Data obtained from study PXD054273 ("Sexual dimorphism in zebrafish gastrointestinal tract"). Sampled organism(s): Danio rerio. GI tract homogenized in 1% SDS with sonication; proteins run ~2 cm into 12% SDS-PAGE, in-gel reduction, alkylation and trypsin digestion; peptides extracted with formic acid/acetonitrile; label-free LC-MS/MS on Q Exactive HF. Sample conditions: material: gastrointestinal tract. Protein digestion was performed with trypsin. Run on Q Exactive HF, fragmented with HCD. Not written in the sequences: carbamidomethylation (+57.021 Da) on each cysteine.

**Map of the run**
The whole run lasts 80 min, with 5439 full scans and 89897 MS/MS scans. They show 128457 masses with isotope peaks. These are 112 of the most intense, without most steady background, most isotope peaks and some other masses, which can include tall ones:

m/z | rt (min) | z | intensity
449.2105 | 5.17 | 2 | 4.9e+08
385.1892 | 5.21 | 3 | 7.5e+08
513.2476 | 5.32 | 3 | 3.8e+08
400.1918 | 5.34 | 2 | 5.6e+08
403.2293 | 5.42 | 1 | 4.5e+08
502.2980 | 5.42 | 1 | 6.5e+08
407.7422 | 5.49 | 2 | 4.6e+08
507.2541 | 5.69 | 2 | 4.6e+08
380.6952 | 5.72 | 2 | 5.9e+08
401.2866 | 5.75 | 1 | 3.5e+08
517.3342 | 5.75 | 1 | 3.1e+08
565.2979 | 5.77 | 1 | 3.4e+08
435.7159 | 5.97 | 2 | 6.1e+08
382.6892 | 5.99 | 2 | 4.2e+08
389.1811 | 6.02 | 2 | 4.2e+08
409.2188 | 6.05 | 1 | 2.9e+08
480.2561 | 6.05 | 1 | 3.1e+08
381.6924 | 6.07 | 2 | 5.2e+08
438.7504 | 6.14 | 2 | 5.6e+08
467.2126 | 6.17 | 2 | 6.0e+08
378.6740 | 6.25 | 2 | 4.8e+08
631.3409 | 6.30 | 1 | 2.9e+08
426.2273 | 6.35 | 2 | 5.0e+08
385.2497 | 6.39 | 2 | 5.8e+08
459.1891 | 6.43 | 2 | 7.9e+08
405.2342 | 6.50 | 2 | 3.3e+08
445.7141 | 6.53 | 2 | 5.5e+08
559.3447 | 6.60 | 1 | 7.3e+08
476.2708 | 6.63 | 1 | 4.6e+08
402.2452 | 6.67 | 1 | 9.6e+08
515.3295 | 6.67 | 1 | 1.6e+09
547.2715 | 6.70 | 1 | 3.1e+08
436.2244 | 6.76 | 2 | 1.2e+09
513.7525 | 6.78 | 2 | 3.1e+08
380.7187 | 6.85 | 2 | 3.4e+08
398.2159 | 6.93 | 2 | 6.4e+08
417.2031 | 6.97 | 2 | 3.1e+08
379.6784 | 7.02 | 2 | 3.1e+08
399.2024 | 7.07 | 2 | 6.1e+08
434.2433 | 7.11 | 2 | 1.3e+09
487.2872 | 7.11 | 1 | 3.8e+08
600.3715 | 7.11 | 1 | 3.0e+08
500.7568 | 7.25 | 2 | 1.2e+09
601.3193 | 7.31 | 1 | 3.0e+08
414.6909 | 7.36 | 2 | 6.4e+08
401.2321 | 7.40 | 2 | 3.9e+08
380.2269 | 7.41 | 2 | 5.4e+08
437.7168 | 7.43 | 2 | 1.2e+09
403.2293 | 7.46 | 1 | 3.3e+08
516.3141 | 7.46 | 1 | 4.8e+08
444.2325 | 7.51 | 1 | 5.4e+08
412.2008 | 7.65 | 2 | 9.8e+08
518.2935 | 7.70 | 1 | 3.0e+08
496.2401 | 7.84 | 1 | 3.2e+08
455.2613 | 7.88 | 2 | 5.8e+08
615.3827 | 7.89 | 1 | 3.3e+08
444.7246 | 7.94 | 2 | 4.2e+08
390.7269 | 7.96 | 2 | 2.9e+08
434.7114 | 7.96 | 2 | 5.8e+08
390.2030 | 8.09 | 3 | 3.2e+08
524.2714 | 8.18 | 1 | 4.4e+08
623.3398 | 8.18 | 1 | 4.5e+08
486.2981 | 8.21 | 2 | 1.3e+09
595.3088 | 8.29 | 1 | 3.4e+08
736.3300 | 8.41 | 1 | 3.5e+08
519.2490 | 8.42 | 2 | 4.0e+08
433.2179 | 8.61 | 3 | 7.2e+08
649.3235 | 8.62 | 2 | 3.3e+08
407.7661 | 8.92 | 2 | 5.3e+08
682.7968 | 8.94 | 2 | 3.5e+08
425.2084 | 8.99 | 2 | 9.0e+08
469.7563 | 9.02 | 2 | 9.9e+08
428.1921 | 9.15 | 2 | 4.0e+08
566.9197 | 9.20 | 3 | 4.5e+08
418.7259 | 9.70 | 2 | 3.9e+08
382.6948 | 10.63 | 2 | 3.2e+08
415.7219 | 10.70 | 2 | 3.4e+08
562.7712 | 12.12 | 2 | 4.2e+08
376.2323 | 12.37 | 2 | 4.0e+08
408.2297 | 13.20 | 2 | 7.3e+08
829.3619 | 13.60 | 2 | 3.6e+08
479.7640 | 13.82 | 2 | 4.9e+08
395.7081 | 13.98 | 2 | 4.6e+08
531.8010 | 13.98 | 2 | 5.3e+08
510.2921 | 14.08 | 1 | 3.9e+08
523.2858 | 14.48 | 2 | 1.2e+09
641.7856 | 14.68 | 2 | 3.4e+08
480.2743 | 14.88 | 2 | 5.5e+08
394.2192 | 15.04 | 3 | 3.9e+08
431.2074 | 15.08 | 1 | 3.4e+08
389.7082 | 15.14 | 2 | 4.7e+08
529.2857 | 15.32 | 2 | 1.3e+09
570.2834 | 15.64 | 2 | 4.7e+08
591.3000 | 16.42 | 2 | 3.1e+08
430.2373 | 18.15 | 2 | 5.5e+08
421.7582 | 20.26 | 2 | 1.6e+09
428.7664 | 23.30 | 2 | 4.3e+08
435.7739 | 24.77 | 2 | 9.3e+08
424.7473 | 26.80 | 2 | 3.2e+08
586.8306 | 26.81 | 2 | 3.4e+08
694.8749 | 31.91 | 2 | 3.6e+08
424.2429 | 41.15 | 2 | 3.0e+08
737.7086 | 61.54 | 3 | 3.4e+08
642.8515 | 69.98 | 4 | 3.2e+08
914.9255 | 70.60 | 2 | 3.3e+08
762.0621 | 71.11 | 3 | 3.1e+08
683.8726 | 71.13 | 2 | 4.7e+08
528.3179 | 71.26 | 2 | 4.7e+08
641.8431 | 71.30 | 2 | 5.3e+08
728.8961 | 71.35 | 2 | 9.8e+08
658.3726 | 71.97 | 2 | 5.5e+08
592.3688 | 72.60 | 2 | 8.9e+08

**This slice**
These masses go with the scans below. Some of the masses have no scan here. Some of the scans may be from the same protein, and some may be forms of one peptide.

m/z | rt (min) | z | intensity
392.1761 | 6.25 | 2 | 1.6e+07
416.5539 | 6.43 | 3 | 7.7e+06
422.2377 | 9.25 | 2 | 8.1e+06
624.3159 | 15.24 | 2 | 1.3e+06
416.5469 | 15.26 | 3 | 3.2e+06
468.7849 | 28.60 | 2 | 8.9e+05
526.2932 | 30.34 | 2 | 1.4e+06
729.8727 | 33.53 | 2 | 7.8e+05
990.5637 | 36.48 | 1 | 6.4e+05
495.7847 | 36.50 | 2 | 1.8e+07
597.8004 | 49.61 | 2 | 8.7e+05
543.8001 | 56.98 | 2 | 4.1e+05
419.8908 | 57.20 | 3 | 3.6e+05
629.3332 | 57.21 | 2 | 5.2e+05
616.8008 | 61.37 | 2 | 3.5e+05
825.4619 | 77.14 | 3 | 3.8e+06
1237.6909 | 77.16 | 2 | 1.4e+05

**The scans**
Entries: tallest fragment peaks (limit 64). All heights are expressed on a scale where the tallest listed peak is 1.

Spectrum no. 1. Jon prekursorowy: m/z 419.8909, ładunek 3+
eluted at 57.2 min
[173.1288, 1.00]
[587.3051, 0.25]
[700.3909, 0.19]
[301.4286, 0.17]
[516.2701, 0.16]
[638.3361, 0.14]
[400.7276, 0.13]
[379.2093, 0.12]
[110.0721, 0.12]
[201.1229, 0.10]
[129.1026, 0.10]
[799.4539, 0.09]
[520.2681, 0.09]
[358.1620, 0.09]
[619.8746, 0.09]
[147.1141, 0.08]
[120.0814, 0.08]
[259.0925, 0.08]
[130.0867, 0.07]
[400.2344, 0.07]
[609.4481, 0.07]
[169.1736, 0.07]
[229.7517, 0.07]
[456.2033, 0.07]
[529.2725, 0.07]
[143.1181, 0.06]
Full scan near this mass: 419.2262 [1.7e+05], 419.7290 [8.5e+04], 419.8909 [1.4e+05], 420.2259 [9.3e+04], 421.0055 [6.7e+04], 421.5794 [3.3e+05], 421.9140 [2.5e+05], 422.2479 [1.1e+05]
Leading candidate: TVEEVIAHFGR
Confidence: very high, 99%
Annotation:
m/z 110.07: H immonium
m/z 120.08: F immonium
m/z 173.13: a2
m/z 201.12: b2
m/z 259.09: EE internal
m/z 358.16: VEE internal
m/z 379.21: y3
m/z 400.23: y7++
m/z 516.27: y4
m/z 520.27: y9-H2O++
m/z 529.27: y9++
m/z 587.31: y5
m/z 700.39: y6
m/z 799.45: y7

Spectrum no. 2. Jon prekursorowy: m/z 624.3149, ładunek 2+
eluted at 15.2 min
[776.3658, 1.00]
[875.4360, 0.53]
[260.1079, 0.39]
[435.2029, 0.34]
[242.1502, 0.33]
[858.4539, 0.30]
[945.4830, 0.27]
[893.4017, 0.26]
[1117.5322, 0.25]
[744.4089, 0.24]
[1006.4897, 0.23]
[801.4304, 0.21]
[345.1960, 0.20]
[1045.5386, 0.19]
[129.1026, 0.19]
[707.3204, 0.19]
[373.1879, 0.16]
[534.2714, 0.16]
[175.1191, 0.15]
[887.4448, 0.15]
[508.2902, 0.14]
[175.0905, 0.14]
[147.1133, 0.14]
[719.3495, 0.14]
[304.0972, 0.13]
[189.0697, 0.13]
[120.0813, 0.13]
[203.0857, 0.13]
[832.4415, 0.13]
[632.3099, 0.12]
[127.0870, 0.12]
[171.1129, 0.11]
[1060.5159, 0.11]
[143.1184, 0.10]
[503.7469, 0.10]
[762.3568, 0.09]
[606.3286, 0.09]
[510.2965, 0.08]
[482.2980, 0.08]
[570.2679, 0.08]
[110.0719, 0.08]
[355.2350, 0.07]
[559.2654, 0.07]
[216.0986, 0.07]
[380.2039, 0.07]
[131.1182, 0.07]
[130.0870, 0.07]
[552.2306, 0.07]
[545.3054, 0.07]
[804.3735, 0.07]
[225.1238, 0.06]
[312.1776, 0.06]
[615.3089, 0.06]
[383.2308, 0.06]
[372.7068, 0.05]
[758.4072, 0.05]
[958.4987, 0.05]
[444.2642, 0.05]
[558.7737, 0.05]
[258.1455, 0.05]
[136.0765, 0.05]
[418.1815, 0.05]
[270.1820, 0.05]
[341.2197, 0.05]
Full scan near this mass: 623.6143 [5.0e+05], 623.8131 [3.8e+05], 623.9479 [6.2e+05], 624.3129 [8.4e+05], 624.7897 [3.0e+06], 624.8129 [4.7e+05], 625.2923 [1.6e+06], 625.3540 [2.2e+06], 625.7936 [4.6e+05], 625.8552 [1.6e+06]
Leading candidate: IQIWHEEHR
Confidence: very high, 99%
Annotation:
m/z 110.07: H immonium
m/z 175.12: y1
m/z 225.12: b2-NH3
m/z 242.15: b2
m/z 312.18: y2
m/z 355.24: b3
m/z 503.75: y7++
m/z 558.77: y8-H2O++
m/z 559.27: y8-NH3++
m/z 570.27: y4
m/z 615.31: prec-H2O++
m/z 707.32: y5
m/z 893.40: y6
m/z 1006.49: y7

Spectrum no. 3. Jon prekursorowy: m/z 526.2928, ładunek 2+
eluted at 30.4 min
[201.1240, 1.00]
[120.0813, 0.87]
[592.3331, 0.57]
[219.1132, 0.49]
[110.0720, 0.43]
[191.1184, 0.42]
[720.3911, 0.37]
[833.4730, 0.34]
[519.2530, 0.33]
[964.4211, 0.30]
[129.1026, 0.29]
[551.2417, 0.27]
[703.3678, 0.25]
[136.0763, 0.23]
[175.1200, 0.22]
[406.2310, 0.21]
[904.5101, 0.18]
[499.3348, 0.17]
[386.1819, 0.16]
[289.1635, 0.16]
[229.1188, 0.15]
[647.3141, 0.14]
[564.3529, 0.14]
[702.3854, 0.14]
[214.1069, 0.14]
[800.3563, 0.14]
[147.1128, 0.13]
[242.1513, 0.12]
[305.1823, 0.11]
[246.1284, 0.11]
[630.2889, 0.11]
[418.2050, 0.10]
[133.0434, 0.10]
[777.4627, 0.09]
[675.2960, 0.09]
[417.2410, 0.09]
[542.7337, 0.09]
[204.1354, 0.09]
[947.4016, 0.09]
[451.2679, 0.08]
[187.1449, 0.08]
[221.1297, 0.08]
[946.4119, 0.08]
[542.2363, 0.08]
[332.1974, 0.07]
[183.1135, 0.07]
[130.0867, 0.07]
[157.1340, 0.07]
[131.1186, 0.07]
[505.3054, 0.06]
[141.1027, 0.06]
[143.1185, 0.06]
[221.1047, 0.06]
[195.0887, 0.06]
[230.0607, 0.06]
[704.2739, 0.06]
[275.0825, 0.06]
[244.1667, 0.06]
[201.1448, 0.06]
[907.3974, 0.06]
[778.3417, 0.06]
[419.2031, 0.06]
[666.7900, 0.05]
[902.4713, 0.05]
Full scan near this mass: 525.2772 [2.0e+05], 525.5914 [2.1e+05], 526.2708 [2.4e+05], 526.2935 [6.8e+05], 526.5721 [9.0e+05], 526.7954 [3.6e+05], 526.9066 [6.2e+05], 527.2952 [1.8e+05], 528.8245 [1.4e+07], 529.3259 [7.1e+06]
Leading candidate: FAIQSVTTGK
Confidence: very high, 99%
Annotation:
m/z 120.08: F immonium
m/z 129.10: y1-H2O
m/z 130.09: y1-NH3
m/z 147.11: y1
m/z 183.11: VT-H2O internal
m/z 191.12: a2
m/z 201.12: VT internal
m/z 204.14: y2
m/z 219.11: b2
m/z 242.15: IQ internal
m/z 305.18: y3
m/z 332.20: b3
m/z 406.23: y4
m/z 417.24: y8++
m/z 592.33: y6
m/z 702.39: y7-H2O
m/z 703.37: y7-NH3
m/z 720.39: y7
m/z 833.47: y8
m/z 904.51: y9

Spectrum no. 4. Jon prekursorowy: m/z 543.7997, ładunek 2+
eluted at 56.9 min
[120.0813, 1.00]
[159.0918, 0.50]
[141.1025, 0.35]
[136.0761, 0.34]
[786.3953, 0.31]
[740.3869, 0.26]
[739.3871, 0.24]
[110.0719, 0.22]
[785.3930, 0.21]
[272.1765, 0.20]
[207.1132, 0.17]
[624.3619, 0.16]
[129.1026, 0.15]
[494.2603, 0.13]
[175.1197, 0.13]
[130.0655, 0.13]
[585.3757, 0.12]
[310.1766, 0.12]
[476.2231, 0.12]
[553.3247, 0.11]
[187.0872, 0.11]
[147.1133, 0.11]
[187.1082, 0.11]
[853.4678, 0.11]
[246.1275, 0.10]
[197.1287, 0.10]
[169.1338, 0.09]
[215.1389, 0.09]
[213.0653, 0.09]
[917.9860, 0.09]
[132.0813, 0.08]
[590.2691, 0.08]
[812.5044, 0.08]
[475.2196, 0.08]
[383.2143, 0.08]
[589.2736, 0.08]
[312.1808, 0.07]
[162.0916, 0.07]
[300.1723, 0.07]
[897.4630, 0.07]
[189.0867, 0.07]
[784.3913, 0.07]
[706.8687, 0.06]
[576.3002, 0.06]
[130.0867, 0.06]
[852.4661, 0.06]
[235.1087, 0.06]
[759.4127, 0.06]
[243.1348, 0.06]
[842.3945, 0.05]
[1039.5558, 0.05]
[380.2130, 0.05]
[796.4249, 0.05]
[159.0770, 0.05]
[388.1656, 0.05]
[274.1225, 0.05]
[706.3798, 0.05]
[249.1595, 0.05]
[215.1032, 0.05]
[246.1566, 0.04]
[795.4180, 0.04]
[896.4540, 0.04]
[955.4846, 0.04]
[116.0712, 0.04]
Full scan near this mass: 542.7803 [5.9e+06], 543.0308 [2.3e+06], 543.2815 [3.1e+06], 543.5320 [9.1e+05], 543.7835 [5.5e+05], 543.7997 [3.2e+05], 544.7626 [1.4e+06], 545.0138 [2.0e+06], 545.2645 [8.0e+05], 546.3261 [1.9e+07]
Leading candidate: DVLHQIFSK
Confidence: low, 60%
Annotation:
m/z 110.07: H immonium
m/z 120.08: F immonium
m/z 129.10: y1-H2O
m/z 130.09: y1-NH3
m/z 147.11: y1
m/z 187.11: a2
m/z 215.10: b2
m/z 310.18: b3-H2O
m/z 380.21: y6++
m/z 706.38: b6
m/z 759.41: y6
m/z 853.47: b7

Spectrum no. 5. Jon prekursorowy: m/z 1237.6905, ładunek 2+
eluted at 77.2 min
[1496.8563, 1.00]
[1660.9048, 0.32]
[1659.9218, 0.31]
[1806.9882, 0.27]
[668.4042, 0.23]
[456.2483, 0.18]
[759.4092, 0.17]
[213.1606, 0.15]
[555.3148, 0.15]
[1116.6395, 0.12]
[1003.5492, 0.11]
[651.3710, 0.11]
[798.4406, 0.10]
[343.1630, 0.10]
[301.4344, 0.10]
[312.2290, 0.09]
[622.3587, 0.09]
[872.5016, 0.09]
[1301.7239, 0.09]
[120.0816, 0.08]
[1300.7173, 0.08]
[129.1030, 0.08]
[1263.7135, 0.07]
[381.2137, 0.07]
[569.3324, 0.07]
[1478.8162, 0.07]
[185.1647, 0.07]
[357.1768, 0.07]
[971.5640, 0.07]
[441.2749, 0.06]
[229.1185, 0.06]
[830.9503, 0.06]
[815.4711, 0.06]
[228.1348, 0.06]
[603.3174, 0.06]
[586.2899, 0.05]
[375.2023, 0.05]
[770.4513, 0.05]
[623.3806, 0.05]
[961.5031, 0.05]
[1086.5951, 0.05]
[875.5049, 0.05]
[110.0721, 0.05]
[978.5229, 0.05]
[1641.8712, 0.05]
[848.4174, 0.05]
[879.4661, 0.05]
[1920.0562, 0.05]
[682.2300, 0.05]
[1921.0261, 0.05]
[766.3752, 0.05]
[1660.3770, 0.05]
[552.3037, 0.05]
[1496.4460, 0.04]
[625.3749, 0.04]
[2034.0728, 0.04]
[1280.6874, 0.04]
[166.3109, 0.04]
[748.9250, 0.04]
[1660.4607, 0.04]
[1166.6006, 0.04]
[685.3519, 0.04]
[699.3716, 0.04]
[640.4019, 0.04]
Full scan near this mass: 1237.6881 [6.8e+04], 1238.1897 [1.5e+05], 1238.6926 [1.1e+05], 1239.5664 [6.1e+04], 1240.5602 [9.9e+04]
Leading candidate: VIVENLFYPVTLDVLHQIFSK
Confidence: very high, 99%
Annotation:
m/z 110.07: H immonium
m/z 120.08: F immonium
m/z 129.10: y1-H2O
m/z 185.16: a2
m/z 213.16: b2
m/z 228.13: NL internal
m/z 229.12: VE internal
m/z 312.23: b3
m/z 343.16: VEN internal
m/z 357.18: ENL internal
m/z 375.20: NLF internal
m/z 381.21: y3
m/z 441.27: b4
m/z 456.25: IVEN internal
m/z 555.31: b5
m/z 622.36: y5
m/z 640.40: a6
m/z 651.37: b6-NH3
m/z 668.40: b6
m/z 748.93: y13++
m/z 759.41: y6
m/z 798.44: b7-NH3
m/z 815.47: b7
m/z 872.50: y7
m/z 961.50: b8-NH3
m/z 971.56: y8
m/z 978.52: b8
m/z 1086.60: y9
m/z 1300.72: y11
m/z 1301.72: y11 isotope
m/z 1478.82: y13-H2O
m/z 1496.86: y13
m/z 1641.87: y14-H2O
m/z 1659.92: y14
m/z 1806.99: y15
m/z 1920.06: y16
m/z 2034.07: y17

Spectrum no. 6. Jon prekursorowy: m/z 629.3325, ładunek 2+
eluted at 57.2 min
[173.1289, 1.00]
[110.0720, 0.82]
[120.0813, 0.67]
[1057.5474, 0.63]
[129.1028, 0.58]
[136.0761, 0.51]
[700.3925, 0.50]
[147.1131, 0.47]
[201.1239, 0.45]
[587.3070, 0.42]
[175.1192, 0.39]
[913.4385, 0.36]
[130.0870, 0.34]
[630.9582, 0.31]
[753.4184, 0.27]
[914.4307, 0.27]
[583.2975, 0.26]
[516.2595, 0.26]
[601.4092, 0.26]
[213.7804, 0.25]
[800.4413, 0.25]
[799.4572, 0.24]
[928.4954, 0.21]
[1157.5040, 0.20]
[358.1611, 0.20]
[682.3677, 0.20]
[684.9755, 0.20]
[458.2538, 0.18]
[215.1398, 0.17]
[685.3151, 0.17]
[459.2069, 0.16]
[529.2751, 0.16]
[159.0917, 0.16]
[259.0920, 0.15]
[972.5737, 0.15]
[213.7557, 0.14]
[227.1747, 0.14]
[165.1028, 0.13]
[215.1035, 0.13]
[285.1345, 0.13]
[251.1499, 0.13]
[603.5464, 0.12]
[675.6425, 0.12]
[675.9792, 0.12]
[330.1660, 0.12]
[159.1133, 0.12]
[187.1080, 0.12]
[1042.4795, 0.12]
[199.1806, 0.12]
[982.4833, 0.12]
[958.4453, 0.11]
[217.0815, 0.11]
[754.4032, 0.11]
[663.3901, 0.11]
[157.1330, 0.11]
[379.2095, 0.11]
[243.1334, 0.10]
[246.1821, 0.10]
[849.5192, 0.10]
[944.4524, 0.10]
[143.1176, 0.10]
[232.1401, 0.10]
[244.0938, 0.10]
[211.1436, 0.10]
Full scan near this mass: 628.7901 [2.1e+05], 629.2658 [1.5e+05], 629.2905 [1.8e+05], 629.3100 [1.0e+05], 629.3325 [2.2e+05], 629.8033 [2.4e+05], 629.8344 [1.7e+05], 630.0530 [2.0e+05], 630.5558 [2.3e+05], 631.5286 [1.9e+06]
Same neutral mass as scan 1, at another charge and at about the same time. The peaks in common include that scan's b2, y3, y5, y6, y7 and y9++.
Leading candidate: TVEEVIAHFGR
Confidence: very high, 99%
Annotation:
m/z 110.07: H immonium
m/z 120.08: F immonium
m/z 173.13: a2
m/z 175.12: y1
m/z 201.12: b2
m/z 232.14: y2
m/z 259.09: EE internal
m/z 285.13: HF internal
m/z 330.17: b3
m/z 358.16: VEE internal
m/z 379.21: y3
m/z 459.21: b4
m/z 529.28: y9++
m/z 587.31: y5
m/z 700.39: y6
m/z 799.46: y7
m/z 928.50: y8
m/z 1057.55: y9

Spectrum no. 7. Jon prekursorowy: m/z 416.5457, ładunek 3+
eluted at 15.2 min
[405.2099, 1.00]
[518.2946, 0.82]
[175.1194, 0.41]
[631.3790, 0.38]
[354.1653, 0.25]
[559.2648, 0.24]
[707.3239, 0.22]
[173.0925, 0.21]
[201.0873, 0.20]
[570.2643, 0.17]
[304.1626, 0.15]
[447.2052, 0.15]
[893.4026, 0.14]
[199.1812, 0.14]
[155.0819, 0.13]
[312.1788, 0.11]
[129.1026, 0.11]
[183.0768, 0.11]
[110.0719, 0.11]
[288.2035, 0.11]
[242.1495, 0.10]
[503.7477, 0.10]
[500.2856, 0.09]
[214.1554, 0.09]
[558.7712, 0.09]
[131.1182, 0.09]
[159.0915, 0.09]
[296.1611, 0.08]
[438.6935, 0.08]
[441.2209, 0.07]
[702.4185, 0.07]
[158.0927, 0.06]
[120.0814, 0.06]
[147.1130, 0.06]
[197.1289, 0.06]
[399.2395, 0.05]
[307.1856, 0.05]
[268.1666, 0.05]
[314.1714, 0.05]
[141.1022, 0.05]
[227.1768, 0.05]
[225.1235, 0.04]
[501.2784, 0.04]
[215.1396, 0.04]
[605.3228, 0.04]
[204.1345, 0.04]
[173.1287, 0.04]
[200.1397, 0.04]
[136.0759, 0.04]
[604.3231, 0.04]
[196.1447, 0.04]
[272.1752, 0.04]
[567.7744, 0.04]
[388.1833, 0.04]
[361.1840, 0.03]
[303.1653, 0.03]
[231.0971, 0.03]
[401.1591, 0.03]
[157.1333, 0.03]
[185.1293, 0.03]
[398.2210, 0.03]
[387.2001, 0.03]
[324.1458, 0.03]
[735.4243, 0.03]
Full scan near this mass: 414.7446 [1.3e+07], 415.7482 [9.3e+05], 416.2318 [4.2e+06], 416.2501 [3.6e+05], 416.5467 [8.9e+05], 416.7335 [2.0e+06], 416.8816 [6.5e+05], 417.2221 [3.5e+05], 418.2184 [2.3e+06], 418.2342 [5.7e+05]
Same neutral mass as scan 2, in a different charge state and at about the same time. Recurring here: scan 2's b2, y1, y2, y4, y5, y6 and y7++.
Leading candidate: IQIWHEEHR
Confidence: very high, 99%
Annotation:
m/z 110.07: H immonium
m/z 158.09: y1-NH3
m/z 159.09: W immonium
m/z 175.12: y1
m/z 214.16: a2
m/z 225.12: b2-NH3
m/z 242.15: b2
m/z 312.18: y2
m/z 354.17: y5++
m/z 438.69: y6-NH3++
m/z 441.22: y3
m/z 447.21: y6++
m/z 503.75: y7++
m/z 558.77: y8-H2O++
m/z 559.26: y8-NH3++
m/z 567.77: y8++
m/z 570.26: y4
m/z 707.32: y5
m/z 893.40: y6

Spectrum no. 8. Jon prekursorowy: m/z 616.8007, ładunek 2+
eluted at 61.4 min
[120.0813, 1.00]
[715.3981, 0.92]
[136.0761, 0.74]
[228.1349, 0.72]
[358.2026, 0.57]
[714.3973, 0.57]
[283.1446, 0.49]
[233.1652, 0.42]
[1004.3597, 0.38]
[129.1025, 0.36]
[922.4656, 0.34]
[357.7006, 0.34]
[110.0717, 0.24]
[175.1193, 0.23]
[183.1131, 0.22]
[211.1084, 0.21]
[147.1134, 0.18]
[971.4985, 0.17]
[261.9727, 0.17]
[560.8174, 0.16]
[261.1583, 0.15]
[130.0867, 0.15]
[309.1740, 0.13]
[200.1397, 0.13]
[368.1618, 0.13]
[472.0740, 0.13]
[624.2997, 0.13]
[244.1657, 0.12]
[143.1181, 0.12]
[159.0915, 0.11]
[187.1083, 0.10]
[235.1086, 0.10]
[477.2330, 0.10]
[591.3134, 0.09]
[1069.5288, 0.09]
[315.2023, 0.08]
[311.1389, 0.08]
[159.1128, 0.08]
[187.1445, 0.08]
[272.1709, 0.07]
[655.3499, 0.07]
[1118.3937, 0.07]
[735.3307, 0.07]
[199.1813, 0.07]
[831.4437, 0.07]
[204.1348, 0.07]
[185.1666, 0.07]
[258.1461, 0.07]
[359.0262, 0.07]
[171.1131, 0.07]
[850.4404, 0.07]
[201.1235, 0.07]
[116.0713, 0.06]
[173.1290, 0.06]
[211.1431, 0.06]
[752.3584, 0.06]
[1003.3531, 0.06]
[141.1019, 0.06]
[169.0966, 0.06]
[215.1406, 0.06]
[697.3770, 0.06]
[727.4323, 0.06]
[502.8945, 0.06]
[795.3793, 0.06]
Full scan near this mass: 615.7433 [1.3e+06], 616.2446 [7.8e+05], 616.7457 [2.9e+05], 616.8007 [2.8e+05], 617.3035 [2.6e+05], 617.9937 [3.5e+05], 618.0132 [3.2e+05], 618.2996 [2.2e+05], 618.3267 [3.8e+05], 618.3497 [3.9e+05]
Leading candidate: YFGLQFTDNK
Confidence: very high, 99%
Annotation:
m/z 120.08: F immonium
m/z 129.10: y1-H2O
m/z 130.09: y1-NH3
m/z 136.08: Y immonium
m/z 147.11: y1
m/z 261.16: y2
m/z 283.14: a2
m/z 311.14: b2
m/z 368.16: b3
m/z 477.23: y4
m/z 624.30: y5
m/z 735.33: y6-NH3
m/z 752.36: y6
m/z 922.47: y8
m/z 1069.53: y9

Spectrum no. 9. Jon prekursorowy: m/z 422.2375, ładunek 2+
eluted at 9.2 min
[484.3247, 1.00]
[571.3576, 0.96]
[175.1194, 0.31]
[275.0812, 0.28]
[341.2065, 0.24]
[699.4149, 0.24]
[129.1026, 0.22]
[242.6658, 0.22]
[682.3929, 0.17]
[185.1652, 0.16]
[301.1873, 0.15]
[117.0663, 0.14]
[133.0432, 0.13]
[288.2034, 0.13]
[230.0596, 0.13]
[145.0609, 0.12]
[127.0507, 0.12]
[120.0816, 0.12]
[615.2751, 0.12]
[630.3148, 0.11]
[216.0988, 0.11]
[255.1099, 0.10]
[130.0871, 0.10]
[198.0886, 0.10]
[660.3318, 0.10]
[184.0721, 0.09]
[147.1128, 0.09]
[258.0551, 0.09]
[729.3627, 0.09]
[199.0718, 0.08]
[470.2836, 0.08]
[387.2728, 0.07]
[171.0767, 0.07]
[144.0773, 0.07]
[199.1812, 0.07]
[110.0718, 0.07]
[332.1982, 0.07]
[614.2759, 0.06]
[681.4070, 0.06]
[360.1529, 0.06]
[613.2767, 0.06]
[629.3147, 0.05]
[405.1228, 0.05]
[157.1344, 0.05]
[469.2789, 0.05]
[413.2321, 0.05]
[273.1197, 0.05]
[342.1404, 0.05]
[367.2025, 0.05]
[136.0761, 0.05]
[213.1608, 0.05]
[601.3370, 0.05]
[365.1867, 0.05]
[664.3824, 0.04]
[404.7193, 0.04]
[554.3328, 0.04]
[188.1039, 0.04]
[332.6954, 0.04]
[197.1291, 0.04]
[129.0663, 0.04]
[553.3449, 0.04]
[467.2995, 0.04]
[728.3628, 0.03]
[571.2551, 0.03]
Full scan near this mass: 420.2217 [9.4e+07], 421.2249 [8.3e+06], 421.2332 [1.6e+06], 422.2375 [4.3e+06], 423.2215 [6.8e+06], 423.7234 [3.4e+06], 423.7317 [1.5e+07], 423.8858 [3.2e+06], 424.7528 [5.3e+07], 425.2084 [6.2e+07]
Leading candidate: GSQSPVLR
Confidence: very high, 99%
Annotation:
m/z 117.07: a2
m/z 127.05: b2-H2O
m/z 145.06: b2
m/z 175.12: y1
m/z 185.17: VL-CO internal
m/z 188.10: SQ-CO internal
m/z 197.13: PV internal
m/z 198.09: SQ-H2O internal
m/z 213.16: VL internal
m/z 216.10: SQ internal
m/z 242.67: y4++
m/z 255.11: b3-H2O
m/z 273.12: b3
m/z 288.20: y2
m/z 341.21: y6-H2O++
m/z 342.14: b4-H2O
m/z 360.15: b4
m/z 387.27: y3
m/z 413.23: prec-H2O++
m/z 467.30: y4-NH3
m/z 484.32: y4
m/z 553.34: y5-H2O
m/z 554.33: y5-NH3
m/z 571.36: y5
m/z 681.41: y6-H2O
m/z 682.39: y6-NH3
m/z 699.41: y6

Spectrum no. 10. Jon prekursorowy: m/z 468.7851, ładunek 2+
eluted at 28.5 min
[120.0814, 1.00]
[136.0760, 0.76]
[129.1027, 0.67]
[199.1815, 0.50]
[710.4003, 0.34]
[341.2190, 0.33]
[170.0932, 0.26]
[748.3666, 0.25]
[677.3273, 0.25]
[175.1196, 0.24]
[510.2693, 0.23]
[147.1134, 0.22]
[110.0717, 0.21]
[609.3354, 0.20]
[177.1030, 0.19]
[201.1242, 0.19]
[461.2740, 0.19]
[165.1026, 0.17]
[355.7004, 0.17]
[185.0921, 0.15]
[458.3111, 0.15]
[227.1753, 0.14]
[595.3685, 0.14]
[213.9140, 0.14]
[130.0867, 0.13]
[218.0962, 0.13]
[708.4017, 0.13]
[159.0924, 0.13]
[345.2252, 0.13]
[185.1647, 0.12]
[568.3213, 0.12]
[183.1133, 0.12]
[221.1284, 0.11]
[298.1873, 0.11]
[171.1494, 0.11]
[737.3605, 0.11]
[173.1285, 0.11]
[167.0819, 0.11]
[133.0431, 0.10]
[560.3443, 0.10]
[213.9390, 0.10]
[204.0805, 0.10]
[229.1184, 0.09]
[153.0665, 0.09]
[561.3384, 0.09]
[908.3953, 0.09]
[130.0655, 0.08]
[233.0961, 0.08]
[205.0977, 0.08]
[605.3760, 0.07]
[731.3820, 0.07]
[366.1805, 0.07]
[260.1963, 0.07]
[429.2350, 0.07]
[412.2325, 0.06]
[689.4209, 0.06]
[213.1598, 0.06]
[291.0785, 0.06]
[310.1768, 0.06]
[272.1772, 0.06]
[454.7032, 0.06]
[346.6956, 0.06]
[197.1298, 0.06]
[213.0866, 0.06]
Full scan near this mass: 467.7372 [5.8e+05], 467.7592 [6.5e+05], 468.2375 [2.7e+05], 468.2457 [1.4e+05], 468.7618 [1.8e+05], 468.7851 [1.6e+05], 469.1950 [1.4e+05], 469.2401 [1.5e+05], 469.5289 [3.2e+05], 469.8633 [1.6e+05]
Leading candidate: LIDHILGR
Confidence: high, 95%
Annotation:
m/z 110.07: H immonium
m/z 175.12: y1
m/z 199.18: a2
m/z 227.18: b2
m/z 298.19: y5++
m/z 345.23: y3
m/z 346.70: y6-H2O++
m/z 355.70: y6++
m/z 366.18: IDH internal
m/z 458.31: y4
m/z 595.37: y5
m/z 710.40: y6

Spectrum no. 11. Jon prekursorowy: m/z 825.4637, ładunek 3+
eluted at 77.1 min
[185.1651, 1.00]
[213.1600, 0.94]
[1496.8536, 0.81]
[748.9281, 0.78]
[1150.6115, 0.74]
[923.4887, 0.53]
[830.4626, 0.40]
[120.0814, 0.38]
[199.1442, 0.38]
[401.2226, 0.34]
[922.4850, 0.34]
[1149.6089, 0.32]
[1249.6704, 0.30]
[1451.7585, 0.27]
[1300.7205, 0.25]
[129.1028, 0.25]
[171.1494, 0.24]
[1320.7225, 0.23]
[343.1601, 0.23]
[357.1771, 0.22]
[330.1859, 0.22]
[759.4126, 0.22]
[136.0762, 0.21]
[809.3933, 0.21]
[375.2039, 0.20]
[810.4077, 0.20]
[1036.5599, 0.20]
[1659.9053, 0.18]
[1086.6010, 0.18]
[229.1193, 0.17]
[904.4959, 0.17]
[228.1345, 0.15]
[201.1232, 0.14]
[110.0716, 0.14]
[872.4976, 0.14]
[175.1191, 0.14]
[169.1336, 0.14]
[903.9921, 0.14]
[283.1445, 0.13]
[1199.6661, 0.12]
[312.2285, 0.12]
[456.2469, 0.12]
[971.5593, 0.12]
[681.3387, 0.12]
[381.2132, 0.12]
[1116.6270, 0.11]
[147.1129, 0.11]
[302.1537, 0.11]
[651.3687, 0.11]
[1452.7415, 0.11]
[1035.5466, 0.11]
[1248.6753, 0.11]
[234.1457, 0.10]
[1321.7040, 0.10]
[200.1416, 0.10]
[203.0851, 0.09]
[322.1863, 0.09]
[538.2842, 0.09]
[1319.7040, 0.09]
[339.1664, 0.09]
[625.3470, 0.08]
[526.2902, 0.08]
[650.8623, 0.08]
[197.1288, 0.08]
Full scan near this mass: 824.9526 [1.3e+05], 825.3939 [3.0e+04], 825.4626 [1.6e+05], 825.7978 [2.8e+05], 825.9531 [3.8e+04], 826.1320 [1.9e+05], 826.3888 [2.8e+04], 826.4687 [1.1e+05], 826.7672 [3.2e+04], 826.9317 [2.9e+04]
Same neutral mass as scan 5, in a different charge state and at about the same time. Shared peaks include that scan's y6, y7, y8, y9, y11, y13, y13++ and y14.
Leading candidate: VIVENLFYPVTLDVLHQIFSK
Confidence: very high, 99%
Annotation:
m/z 110.07: H immonium
m/z 120.08: F immonium
m/z 129.10: y1-H2O
m/z 136.08: Y immonium
m/z 147.11: y1
m/z 169.13: PV-CO internal
m/z 185.17: a2
m/z 197.13: PV internal
m/z 201.12: VT internal
m/z 213.16: b2
m/z 228.13: NL internal
m/z 229.12: VE internal
m/z 234.15: y2
m/z 312.23: b3
m/z 339.17: ENL-H2O internal
m/z 343.16: VEN internal
m/z 357.18: ENL internal
m/z 375.20: NLF internal
m/z 381.21: y3
m/z 456.25: IVEN internal
m/z 526.29: PVTLD internal
m/z 538.28: b5-NH3
m/z 650.86: y11++
m/z 651.37: b6-NH3
m/z 748.93: y13++
m/z 759.41: y6
m/z 830.46: y14++
m/z 872.50: y7
m/z 903.99: y15++
m/z 904.50: y15++ isotope
m/z 971.56: y8
m/z 1086.60: y9
m/z 1199.67: y10
m/z 1300.72: y11
m/z 1496.85: y13
m/z 1659.91: y14

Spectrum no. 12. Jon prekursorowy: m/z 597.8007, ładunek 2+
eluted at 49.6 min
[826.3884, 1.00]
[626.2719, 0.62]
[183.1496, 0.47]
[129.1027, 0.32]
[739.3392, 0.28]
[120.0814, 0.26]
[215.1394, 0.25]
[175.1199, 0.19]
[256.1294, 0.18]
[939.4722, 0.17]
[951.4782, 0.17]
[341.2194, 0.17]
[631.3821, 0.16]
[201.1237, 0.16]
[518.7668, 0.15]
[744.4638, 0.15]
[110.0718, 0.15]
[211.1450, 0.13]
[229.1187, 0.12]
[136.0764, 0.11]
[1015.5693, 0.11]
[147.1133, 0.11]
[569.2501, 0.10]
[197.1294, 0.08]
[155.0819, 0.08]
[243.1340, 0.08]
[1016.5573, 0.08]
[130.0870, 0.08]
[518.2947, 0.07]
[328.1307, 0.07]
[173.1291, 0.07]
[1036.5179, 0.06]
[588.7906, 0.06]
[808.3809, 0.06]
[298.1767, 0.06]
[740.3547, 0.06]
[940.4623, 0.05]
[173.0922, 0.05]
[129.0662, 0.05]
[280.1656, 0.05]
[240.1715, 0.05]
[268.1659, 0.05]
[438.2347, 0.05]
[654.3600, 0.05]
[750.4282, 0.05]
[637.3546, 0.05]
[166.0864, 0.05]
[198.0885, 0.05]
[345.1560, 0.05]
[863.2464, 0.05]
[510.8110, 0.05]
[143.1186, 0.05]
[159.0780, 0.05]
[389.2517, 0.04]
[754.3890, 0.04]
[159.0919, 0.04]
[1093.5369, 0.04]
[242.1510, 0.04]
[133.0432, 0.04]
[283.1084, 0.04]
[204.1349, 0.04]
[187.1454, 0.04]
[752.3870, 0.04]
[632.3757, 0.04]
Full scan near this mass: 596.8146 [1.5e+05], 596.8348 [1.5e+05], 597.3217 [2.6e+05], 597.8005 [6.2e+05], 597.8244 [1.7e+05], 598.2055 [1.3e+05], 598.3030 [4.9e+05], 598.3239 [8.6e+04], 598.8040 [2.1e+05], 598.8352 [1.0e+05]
Leading candidate: TGPISIGSFCR
Confidence: very high, 99%
Annotation:
m/z 120.08: F immonium
m/z 133.04: C(cam) immonium
m/z 159.08: b2
m/z 175.12: y1
m/z 256.13: b3
m/z 268.17: GPI internal
m/z 280.17: PIS-H2O internal
m/z 298.18: PIS internal
m/z 438.23: b5-H2O
m/z 518.77: y9++
m/z 569.25: y4
m/z 588.79: prec-H2O++
m/z 626.27: y5
m/z 808.38: y7-H2O
m/z 826.39: y7
m/z 939.47: y8
m/z 1036.52: y9
m/z 1093.54: y10

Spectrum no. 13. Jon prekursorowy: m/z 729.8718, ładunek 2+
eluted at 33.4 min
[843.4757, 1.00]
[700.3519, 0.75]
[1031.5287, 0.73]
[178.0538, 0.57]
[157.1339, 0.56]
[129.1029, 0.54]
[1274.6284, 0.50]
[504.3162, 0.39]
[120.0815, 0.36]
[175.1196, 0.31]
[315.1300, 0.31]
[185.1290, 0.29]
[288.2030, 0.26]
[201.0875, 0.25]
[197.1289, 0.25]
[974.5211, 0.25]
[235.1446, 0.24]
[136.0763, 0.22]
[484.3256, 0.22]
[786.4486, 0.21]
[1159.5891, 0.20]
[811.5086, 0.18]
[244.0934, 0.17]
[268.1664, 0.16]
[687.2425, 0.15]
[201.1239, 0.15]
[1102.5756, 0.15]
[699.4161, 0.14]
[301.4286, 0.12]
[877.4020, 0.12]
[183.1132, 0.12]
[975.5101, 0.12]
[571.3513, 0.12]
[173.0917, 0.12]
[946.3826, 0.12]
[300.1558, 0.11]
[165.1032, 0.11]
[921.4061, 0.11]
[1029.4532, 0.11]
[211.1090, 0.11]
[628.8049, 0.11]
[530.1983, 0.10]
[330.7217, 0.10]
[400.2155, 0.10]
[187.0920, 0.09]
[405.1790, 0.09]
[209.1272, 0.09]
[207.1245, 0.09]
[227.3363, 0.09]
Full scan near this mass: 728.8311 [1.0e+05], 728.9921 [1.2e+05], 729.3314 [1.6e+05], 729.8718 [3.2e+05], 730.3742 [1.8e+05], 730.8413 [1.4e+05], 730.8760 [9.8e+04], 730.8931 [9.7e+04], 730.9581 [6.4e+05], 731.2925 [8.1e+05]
Compared with scan 9, this peptide measures about 615.27 Da heavier. The peaks in common include that scan's y1, y2, y4, y5 and y6.
Leading candidate: AIDGAGMGSQSPVLR
Confidence: very high, 99%
Annotation:
m/z 157.13: a2
m/z 175.12: y1
m/z 185.13: b2
m/z 197.13: PV internal
m/z 244.09: DGA internal
m/z 288.20: y2
m/z 300.16: b3
m/z 484.33: y4
m/z 571.35: y5
m/z 628.80: y13-H2O++
m/z 699.42: y6
m/z 786.45: y7
m/z 843.48: y8
m/z 974.52: y9
m/z 1031.53: y10
m/z 1102.58: y11
m/z 1159.59: y12
m/z 1274.63: y13

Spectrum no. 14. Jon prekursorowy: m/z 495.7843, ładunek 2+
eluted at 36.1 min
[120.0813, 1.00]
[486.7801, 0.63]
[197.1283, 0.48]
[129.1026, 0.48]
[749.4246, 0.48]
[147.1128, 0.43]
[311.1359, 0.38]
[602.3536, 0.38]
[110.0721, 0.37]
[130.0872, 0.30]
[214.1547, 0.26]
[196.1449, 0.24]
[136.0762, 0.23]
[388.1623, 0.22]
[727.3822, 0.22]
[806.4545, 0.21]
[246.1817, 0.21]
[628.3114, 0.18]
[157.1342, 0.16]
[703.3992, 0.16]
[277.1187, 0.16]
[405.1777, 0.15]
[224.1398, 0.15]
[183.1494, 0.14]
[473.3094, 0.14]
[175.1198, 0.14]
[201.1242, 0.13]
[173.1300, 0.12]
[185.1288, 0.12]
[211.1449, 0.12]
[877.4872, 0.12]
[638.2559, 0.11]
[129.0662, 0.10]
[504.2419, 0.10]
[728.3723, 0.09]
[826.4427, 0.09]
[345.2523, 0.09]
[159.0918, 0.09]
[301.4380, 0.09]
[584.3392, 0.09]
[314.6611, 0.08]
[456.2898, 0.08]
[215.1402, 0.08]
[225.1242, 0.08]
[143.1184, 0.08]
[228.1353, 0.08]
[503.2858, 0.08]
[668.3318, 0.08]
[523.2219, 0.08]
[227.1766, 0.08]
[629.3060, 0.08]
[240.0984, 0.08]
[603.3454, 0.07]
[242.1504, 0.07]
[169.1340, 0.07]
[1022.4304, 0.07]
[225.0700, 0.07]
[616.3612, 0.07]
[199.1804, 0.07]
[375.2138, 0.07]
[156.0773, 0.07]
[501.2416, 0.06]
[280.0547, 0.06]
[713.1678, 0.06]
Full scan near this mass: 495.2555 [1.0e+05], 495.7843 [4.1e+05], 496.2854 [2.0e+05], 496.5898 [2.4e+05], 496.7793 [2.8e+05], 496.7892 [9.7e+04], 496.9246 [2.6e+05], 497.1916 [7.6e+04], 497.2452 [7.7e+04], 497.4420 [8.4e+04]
Leading candidate: QLFEQVVK
Confidence: very high, 99%
Annotation:
m/z 120.08: F immonium
m/z 129.10: y1-H2O
m/z 130.09: y1-NH3
m/z 147.11: y1
m/z 214.15: a2
m/z 224.14: b2-H2O
m/z 225.12: b2-NH3
m/z 228.14: QV internal
m/z 242.15: b2
m/z 246.18: y2
m/z 277.12: FE internal
m/z 345.25: y3
m/z 375.21: y6++
m/z 405.18: FEQ internal
m/z 473.31: y4
m/z 486.78: prec-H2O++
m/z 584.34: y5-H2O
m/z 602.35: y5
m/z 628.31: b5-H2O
m/z 727.38: b6-H2O
m/z 749.42: y6
m/z 826.44: b7-H2O

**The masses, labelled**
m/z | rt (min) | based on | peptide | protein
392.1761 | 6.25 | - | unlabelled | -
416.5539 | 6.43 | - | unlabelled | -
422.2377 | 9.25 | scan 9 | GSQSPVLR | ptbp1a
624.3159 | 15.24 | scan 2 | IQIWHEEHR | ezra
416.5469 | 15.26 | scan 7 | IQIWHEEHR | ezra
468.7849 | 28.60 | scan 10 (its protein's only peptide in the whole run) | LIDHILGR | ccl19b (rests on one peptide)
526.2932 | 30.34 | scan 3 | FAIQSVTTGK | ezra
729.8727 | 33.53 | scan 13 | AIDGAGMGSQSPVLR | ptbp1a
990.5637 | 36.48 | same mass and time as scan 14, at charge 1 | QLFEQVVK | ezra
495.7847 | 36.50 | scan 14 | QLFEQVVK | ezra
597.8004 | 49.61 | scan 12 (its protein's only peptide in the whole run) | TGPISIGSFCR | cdcp1b (rests on one peptide)
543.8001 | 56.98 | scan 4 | DVLHQIFSK (uncertain) | ptbp1a, if the peptide is right
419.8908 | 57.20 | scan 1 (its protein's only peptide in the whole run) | TVEEVIAHFGR | Uncharacterized protein LOC449555 (Q642M8) (rests on one peptide)
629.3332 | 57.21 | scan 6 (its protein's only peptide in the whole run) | TVEEVIAHFGR | Uncharacterized protein LOC449555 (Q642M8) (rests on one peptide)
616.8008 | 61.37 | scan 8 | YFGLQFTDNK | ezra
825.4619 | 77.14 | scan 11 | VIVENLFYPVTLDVLHQIFSK | ptbp1a
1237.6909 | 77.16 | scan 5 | VIVENLFYPVTLDVLHQIFSK | ptbp1a

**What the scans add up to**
- Scans 2, 3, 7, 8 and 14: 4 peptides of Ezrin a (ezra, Q503E6). These scans cover residues 18-35, 44-53 and 172-180 of its 595 residues.
- Scans 5, 9, 11 and 13: 3 peptides of Polypyrimidine tract-binding protein 1 (ptbp1a, Q503D3). These scans cover residues 181-216 of its 574 residues. Scan 4 may belong here too.